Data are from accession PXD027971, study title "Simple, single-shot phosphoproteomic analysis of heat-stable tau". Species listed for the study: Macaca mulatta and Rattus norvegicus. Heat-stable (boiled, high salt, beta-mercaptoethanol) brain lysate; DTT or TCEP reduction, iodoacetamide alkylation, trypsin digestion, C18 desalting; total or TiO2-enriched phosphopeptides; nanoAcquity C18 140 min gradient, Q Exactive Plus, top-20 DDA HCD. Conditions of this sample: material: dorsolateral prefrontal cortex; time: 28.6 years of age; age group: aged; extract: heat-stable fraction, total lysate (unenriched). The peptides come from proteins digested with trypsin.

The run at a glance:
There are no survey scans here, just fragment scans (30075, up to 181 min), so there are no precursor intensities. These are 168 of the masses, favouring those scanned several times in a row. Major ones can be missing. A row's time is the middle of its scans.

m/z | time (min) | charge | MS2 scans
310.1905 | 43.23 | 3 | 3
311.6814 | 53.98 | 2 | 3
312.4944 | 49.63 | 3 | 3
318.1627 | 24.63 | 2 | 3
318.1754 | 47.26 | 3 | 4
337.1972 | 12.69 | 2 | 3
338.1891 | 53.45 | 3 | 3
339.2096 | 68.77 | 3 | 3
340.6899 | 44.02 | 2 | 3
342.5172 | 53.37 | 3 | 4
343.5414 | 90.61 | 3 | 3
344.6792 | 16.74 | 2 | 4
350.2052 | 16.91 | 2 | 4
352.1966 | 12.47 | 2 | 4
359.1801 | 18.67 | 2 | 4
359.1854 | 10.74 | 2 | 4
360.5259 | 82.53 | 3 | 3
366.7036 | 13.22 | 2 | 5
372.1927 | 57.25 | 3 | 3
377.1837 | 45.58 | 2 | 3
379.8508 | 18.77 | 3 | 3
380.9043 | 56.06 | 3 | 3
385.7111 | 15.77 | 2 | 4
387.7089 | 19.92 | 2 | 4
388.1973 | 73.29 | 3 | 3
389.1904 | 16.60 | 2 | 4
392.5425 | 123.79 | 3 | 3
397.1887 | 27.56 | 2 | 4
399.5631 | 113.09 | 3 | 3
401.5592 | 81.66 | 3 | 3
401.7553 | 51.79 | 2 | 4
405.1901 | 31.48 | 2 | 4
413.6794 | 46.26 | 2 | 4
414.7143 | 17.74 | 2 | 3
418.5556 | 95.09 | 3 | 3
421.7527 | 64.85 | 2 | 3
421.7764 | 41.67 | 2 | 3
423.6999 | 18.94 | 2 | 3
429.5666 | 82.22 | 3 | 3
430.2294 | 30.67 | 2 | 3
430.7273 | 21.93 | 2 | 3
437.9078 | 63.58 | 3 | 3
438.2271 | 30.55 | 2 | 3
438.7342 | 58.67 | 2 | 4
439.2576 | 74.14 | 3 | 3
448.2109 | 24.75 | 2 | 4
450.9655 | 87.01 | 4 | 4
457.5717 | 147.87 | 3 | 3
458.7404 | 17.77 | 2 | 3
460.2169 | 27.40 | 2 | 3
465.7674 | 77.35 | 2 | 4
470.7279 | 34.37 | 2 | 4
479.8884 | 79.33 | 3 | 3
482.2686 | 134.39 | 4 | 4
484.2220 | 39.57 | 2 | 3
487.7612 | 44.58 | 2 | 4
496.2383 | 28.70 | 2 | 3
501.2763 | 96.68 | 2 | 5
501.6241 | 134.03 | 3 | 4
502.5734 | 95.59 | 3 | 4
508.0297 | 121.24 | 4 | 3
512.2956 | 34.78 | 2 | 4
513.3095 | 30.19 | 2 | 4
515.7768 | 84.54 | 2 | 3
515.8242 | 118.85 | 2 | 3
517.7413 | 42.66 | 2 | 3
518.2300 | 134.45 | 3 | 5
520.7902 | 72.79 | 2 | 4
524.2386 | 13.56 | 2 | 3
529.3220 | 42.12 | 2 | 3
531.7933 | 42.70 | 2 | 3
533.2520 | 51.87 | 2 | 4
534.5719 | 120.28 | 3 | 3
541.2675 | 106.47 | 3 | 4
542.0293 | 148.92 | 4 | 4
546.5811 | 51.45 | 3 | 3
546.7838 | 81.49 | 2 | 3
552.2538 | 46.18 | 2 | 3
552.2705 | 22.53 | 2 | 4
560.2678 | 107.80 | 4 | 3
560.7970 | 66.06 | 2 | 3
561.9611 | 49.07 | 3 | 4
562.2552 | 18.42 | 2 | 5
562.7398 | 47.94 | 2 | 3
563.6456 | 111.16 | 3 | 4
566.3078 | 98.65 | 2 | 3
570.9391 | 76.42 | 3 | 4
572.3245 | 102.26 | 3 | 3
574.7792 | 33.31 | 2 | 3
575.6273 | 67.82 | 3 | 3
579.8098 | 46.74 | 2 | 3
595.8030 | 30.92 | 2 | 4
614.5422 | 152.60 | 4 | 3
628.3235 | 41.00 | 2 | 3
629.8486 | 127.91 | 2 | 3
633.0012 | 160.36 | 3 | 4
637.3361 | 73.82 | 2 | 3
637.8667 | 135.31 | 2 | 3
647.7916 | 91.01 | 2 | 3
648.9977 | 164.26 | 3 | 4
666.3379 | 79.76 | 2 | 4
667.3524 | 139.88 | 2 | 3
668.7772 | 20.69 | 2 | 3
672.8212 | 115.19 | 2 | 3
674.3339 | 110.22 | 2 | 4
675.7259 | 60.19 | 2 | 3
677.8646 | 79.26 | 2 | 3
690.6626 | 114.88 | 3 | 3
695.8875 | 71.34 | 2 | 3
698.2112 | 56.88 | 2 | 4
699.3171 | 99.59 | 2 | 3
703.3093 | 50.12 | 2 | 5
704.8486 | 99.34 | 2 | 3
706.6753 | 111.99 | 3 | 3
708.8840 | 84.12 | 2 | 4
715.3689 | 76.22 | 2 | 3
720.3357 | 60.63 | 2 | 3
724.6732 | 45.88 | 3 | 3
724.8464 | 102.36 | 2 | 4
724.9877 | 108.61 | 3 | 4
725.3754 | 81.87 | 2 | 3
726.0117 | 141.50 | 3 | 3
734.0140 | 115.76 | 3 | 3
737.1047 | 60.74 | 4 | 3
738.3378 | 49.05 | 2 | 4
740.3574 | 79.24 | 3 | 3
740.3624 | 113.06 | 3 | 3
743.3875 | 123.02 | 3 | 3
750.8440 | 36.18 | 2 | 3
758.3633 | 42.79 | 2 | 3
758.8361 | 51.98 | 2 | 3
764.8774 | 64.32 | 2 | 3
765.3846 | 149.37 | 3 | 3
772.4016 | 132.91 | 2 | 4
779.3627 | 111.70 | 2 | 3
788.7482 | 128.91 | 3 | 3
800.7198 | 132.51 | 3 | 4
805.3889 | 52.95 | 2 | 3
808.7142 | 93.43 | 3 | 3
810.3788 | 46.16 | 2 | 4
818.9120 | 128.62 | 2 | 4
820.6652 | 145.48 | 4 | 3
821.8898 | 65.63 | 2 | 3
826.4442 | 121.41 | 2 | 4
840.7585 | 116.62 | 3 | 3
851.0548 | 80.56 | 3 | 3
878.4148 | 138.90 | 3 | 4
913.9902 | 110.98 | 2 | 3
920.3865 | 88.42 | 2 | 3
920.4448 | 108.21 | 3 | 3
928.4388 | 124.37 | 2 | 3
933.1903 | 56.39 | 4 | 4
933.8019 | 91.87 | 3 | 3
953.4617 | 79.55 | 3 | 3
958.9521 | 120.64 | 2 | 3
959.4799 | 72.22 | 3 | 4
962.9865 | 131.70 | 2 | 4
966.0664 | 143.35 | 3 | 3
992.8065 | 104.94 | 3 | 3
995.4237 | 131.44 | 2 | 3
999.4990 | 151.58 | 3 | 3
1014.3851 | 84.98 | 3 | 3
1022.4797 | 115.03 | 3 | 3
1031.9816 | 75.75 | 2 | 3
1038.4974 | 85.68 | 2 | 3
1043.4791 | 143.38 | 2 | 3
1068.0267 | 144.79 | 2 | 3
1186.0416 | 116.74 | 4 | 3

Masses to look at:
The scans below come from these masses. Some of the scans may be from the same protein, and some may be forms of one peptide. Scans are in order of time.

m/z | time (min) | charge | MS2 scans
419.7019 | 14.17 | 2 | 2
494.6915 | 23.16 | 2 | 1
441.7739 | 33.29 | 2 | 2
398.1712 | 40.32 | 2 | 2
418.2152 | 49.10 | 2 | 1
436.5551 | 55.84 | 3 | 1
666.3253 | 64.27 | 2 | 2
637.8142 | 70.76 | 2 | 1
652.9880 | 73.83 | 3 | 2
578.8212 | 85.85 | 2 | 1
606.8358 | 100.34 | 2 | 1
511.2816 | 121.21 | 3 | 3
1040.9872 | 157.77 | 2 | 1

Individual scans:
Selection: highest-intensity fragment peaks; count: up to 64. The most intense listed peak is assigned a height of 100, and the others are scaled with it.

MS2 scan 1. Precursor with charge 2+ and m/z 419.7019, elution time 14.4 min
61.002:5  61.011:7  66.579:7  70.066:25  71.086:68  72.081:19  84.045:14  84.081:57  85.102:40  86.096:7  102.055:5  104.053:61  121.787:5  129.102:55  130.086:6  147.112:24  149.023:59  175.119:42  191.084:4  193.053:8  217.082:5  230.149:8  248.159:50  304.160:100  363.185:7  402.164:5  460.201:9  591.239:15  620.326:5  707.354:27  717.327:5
What each peak is: 84.045 immonium E-H2O, 84.081 immonium K-NH3, 102.055 immonium E, 104.053 immonium M, 129.102 y1-H2O, 130.086 y1-NH3, 147.112 y1, 191.084 a2, 230.149 y2-H2O, 248.159 y2, 363.185 y3, 460.201 internal SEKD, 591.239 b5, 620.326 y5, 707.354 y6
Proposed peptide: MSEKDTK
How sure: confident

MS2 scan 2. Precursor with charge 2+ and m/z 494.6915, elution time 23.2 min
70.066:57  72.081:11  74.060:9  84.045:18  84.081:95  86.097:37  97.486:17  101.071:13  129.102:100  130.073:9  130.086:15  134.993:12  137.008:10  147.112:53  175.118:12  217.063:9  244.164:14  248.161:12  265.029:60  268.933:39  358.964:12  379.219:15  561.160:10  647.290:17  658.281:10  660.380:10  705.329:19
What each peak is: nothing assigned
Proposed peptide: none found

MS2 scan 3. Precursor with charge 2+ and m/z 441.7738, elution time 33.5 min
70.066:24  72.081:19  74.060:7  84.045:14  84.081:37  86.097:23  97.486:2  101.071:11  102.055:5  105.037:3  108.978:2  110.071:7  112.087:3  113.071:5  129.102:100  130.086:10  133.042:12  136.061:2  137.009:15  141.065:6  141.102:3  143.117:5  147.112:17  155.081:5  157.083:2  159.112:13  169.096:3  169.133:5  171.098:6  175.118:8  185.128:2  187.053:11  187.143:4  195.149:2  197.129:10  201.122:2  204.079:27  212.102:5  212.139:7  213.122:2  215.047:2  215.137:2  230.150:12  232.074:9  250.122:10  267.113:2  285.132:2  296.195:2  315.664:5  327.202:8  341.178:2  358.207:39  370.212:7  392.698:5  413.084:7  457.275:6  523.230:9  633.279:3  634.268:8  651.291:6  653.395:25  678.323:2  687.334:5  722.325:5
What each peak is: 70.066 immonium P, 72.081 immonium V, 74.060 a1, 84.081 immonium K-NH3, 129.102 y1-H2O, 130.086 y1-NH3, 147.112 y1, 212.139 b2-H2O, 213.122 b2-NH3, 230.150 b2, 296.195 internal PVV, 327.202 b3, 341.178 y3-NH3, 358.207 y3, 457.275 y4, 653.395 y6
Proposed peptide: TKPVVPNK
How sure: fairly confident

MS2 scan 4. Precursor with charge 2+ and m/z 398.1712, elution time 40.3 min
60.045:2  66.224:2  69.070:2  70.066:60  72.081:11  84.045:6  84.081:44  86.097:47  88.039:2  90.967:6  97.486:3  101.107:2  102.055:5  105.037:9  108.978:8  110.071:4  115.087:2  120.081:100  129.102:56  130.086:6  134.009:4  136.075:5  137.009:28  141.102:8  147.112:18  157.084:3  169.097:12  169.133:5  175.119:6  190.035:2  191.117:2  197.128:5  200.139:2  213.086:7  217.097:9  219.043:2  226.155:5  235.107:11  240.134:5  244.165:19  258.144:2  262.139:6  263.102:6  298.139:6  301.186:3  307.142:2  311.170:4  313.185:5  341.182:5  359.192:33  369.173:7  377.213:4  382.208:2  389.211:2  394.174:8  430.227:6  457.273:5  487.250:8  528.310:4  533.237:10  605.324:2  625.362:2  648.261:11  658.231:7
What each peak is: 70.066 immonium P, 84.081 immonium K-NH3, 88.039 immonium D, 101.107 immonium K, 120.081 immonium F, 129.102 y1-H2O, 130.086 y1-NH3, 147.112 y1, 235.107 a2, 262.139 y2, 263.102 b2, 341.182 y3-H2O, 359.192 y3, 430.227 y4, 533.237 y5, 648.261 y6
Proposed peptide: FDCAPDK
How sure: confident

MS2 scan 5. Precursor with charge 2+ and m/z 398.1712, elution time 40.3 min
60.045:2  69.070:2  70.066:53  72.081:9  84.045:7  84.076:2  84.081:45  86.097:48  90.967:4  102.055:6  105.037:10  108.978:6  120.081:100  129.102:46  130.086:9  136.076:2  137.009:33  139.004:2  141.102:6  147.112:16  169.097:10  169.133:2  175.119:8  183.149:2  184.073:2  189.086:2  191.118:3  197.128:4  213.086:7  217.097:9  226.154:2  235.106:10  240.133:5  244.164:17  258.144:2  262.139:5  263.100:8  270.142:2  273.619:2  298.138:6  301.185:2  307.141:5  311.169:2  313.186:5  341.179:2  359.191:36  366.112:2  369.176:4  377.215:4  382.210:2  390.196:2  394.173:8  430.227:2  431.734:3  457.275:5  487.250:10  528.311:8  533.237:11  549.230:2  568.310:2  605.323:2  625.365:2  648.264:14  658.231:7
Same precursor as scan 4 and at about the same time. Recurring here: that scan's b2, y1, y2, y3, y4, y5 and y6.
What each peak is: 70.066 immonium P, 84.081 immonium K-NH3, 120.081 immonium F, 129.102 y1-H2O, 130.086 y1-NH3, 141.102 internal AP-CO, 147.112 y1, 169.097 internal AP, 213.086 internal PD, 235.106 a2, 262.139 y2, 263.100 b2, 341.179 y3-H2O, 359.191 y3, 366.112 b3, 430.227 y4, 533.237 y5, 648.264 y6
Proposed peptide: FDCAPDK
How sure: confident

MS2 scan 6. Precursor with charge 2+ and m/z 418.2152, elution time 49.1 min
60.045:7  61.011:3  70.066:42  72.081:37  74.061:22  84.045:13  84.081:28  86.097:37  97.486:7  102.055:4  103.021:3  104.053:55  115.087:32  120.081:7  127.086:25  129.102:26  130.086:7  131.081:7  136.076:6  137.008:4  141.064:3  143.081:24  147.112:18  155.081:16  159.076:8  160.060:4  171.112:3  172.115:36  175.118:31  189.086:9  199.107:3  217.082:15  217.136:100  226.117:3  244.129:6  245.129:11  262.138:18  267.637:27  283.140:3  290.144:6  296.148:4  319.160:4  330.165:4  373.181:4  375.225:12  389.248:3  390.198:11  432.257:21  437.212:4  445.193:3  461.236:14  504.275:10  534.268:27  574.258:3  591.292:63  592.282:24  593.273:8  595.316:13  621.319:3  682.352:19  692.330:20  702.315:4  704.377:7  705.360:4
What each peak is: 60.045 immonium S, 84.045 immonium E-H2O, 84.081 immonium K-NH3, 86.097 immonium L/I, 102.055 immonium E, 104.053 immonium M, 129.102 y1-H2O, 130.086 y1-NH3, 147.112 y1, 217.136 a2, 244.129 y2-H2O, 245.129 b2, 262.138 y2, 296.148 y5²⁺, 330.165 internal ISE, 375.225 y3, 445.193 internal SEID, 504.275 y4, 574.258 y5-NH3, 591.292 y5, 704.377 y6
Proposed peptide: MISEIDK
How sure: fairly confident

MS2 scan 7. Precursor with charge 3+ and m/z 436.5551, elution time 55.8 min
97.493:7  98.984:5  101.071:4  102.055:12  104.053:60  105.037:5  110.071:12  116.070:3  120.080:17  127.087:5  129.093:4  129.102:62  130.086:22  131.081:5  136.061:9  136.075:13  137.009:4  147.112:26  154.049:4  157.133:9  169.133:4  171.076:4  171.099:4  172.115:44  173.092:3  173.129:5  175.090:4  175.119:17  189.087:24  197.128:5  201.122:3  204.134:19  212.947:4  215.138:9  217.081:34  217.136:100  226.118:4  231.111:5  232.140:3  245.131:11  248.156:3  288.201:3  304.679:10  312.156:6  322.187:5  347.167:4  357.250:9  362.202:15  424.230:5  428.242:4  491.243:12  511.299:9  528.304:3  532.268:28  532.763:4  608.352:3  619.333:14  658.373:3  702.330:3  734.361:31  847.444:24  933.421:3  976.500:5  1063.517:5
Relative to scan 6, this peptide measures about 472.23 Da heavier. Shared peaks include that scan's b2 and y1. Shifted by that mass, divided by the ion's charge: scan 6's y2 to 734.361 (y7 here), y3 to 847.444 (y8 here), y4 to 976.500 (y9 here), y5 to 1063.517 (y10 here), y5²⁺ to 532.268 (y10²⁺ here).
What each peak is: 102.055 immonium E, 104.053 immonium M, 129.102 y1-H2O, 130.086 y1-NH3, 147.112 y1, 173.092 y4-NH3²⁺, 173.129 internal IS-CO, 189.087 internal SE-CO, 201.122 internal IS, 204.134 y2, 217.081 internal SE, 217.136 a2, 245.131 b2, 362.202 y4, 424.230 y8²⁺, 491.243 y5, 532.268 y10²⁺, 619.333 y6, 734.361 y7, 847.444 y8, 976.500 y9, 1063.517 y10
Proposed peptide: MISEIDKEGTGK
How sure: confident

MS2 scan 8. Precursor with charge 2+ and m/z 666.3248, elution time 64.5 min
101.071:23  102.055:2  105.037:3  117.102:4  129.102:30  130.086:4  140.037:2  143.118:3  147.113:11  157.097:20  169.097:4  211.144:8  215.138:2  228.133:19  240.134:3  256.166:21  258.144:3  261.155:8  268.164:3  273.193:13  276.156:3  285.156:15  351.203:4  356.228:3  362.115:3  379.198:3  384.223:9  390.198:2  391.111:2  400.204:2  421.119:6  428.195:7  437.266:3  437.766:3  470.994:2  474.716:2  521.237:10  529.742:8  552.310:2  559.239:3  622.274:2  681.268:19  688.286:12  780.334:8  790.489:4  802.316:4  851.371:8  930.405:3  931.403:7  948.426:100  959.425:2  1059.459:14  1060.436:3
What each peak is: 101.071 immonium Q, 102.055 immonium E, 129.102 a2, 130.086 y1-NH3, 147.113 y1, 157.097 b2, 169.097 internal PA, 228.133 internal VQ, 256.166 b3, 261.155 y2, 268.164 internal PAV, 285.156 internal GVQ, 356.228 a4, 384.223 b4, 390.198 y3, 421.119 internal C[Carbamidomethyl]ME, 428.195 internal PAVC[Carbamidomethyl], 474.716 y8²⁺, 521.237 y4, 529.742 y9-H2O²⁺, 552.310 b6, 559.239 internal PAVC[Carbamidomethyl]M, 681.268 y5, 780.334 y6, 851.371 y7, 931.403 y8-NH3, 948.426 y8, 1059.459 y9-NH3
Proposed peptide: VGVQPAVC[Carbamidomethyl]MENK
How sure: confident

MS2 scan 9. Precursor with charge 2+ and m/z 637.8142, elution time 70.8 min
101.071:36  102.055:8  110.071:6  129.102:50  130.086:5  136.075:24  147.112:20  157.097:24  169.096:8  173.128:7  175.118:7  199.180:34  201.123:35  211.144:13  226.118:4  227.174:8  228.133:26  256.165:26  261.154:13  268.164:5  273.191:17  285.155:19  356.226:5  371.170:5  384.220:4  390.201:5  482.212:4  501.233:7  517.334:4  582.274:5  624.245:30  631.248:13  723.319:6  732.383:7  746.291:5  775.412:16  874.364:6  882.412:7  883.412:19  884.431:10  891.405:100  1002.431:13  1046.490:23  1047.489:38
Against scan 8, this peptide measures about 57.02 Da lighter. Recurring here: scan 8's b2, b3, b4, y1, y2 and y3. Moved by the same mass: scan 8's y5 to 624.245, y6 to 723.319, y8 to 891.405.
What each peak is: 101.071 immonium Q, 102.055 immonium E, 129.102 a2, 130.086 y1-NH3, 147.112 y1, 157.097 b2, 169.096 internal PA, 226.118 internal QP, 228.133 internal VQ, 256.165 b3, 261.154 y2, 268.164 internal PAV, 285.155 internal GVQ, 356.226 a4, 384.220 b4, 390.201 y3, 501.233 y9-H2O²⁺, 624.245 y5, 723.319 y6, 891.405 y8, 1002.431 y9-NH3
Proposed peptide: VGVQPAVCMENK
How sure: confident

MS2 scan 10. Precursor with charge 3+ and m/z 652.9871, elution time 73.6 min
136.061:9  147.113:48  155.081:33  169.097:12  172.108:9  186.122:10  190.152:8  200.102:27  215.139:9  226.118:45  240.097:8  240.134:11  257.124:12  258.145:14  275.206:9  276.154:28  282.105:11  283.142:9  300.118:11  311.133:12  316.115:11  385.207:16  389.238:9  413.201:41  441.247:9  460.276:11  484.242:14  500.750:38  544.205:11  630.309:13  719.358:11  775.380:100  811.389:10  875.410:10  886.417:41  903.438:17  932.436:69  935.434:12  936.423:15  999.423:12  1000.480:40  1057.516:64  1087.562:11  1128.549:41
What each peak is: 147.113 y1, 155.081 internal GP, 172.108 internal AQ-CO, 200.102 internal AQ, 215.139 internal TL, 226.118 internal PQ, 257.124 internal QQ, 258.145 y2-H2O, 276.154 y2, 300.118 b3-H2O, 316.115 internal GEE, 389.238 y3, 413.201 b4-H2O, 441.247 internal LAQQ, 460.276 y4, 484.242 b5-H2O, 500.750 y9²⁺, 630.309 b6, 719.358 y14-H2O²⁺, 775.380 y7, 811.389 b8-H2O, 886.417 y8-NH3, 903.438 y8, 1000.480 y9, 1057.516 y10, 1128.549 y11
Proposed peptide: ESTLAQQAAGPQGEEALEK
How sure: confident

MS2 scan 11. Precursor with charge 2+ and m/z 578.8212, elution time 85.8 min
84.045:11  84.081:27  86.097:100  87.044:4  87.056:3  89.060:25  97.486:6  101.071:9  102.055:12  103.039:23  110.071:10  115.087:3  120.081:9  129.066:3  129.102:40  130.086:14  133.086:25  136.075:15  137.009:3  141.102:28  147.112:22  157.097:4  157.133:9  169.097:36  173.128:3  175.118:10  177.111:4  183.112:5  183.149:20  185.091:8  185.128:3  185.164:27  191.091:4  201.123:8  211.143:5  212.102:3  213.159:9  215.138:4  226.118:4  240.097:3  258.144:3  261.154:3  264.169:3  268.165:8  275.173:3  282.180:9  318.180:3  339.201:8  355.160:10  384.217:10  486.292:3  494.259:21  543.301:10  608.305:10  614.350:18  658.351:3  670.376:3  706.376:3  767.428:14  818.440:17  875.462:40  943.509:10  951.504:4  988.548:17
What each peak is: 84.081 immonium K-NH3, 86.097 immonium L/I, 87.056 immonium N, 129.102 y1-H2O, 130.086 y1-NH3, 136.075 immonium Y, 141.102 a2, 147.112 y1, 157.097 internal PS-CO, 169.097 b2, 183.149 internal PL-CO, 185.091 internal PS, 211.143 internal PL, 212.102 internal NP, 264.169 b3-H2O, 268.165 internal PLG, 282.180 b3, 339.201 b4, 494.259 y4, 543.301 y10²⁺, 608.305 y5, 818.440 y7, 875.462 y8, 988.548 y9
Proposed peptide: APLGPLNPSYK
How sure: confident

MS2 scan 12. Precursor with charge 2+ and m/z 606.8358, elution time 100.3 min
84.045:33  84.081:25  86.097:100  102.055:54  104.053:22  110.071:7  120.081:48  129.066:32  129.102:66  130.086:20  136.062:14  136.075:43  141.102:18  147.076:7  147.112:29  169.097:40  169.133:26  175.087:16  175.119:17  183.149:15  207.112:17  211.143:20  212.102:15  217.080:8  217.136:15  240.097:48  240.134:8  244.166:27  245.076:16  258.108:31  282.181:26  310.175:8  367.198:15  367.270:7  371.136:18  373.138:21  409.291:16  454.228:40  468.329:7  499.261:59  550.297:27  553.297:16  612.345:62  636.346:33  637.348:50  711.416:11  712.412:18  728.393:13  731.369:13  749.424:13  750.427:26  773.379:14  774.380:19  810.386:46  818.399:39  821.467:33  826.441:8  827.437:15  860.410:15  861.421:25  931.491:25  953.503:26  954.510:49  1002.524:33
What each peak is: 84.045 immonium E-H2O, 84.081 immonium K-NH3, 86.097 immonium L/I, 102.055 immonium E, 104.053 immonium M, 129.102 y1-H2O, 130.086 y1-NH3, 147.112 y1, 183.149 a2, 211.143 b2, 244.166 y2, 282.181 b3, 550.297 y10²⁺, 731.369 y6, 818.399 y7, 931.491 y8, 1002.524 y9
Proposed peptide: LPALSVQEMPK
How sure: confident

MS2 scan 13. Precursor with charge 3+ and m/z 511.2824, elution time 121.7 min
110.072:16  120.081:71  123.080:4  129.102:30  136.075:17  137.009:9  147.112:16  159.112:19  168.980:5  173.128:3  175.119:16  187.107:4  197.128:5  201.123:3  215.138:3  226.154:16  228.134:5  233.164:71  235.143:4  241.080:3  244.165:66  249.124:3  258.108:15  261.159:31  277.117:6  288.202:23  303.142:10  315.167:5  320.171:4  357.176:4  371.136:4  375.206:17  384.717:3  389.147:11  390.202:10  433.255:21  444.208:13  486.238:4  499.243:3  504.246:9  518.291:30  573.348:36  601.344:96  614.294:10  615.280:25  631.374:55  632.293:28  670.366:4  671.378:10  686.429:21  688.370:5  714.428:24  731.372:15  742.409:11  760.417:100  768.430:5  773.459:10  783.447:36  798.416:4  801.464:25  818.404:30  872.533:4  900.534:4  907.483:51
Against scan 12, this peptide measures about 319.17 Da heavier. The peaks in common include scan 12's y1, y2, y6 and y7. Moved by the same mass: that scan's b3 to 601.344 (b5 here).
What each peak is: 129.102 y1-H2O, 136.075 immonium Y, 147.112 y1, 226.154 y2-H2O, 244.165 y2, 303.142 b2-NH3, 315.167 internal SVQ, 320.171 b2, 357.176 internal VQE, 371.136 internal QEM-H2O, 375.206 y3, 389.147 internal QEM, 433.255 b3, 444.208 internal SVQE, 486.238 y4-H2O, 504.246 y4, 573.348 a5, 601.344 b5, 614.294 y5-H2O, 615.280 y5-NH3, 686.429 a6, 714.428 b6, 731.372 y6, 773.459 a7, 783.447 b7-H2O, 801.464 b7, 818.404 y7, 872.533 a8, 900.534 b8
Proposed peptide: YRLPALSVQEMPK
How sure: confident

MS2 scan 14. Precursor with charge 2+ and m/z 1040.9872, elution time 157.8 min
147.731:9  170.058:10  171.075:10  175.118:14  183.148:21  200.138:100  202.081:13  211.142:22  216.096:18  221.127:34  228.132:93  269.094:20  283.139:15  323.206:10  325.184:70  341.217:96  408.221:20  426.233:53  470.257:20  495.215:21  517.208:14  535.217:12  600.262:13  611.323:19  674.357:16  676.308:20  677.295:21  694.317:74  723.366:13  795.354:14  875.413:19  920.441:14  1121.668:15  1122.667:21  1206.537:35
What each peak is: 183.148 internal PL-CO, 200.138 a2, 202.081 internal NS, 211.142 internal PL, 216.096 internal NT, 228.132 b2, 269.094 y2, 283.139 internal PGQ, 323.206 b3-H2O, 325.184 internal PLN, 341.217 b3, 426.233 internal TPLN, 470.257 b4, 676.308 y6-H2O, 677.295 y6-NH3, 694.317 y6, 875.413 b8, 1206.537 y11
Proposed peptide: NLIEGFNSPGQETPLNTFC
How sure: fairly confident

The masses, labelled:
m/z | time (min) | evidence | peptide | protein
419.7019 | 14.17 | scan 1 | MSEKDTK | CETN2
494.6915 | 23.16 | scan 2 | unlabelled | -
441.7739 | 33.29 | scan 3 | TKPVVPNK | MAP7D2
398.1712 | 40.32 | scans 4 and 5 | FDCAPDK | GAA
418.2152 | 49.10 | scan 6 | MISEIDK | CETN2
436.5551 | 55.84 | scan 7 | MISEIDKEGTGK | CETN2
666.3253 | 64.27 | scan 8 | VGVQPAVC[Carbamidomethyl]MENK | MAP7D2
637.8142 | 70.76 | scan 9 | VGVQPAVCMENK | MAP7D2
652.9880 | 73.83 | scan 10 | ESTLAQQAAGPQGEEALEK | MAP7D2
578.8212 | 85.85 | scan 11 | APLGPLNPSYK | MAP7D2
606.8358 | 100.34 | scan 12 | LPALSVQEMPK | MAP7D2
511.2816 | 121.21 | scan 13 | YRLPALSVQEMPK | MAP7D2
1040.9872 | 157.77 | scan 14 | NLIEGFNSPGQETPLNTFC | MAP7D2

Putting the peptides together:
- Scans 1, 6 and 7: 3 peptides of Centrin-2 (CETN2, F7HT47). These scans cover residues 72-83 and 97-103 of its 172 residues.
- Scans 3, 8, 9, 10, 11, 12, 13 and 14: 7 peptides of MAP7 domain containing 2 (MAP7D2, A0A1D5Q3T0). These scans cover residues 231-241, 343-355, 368-386, 595-614 and 742-760 of its 760 residues.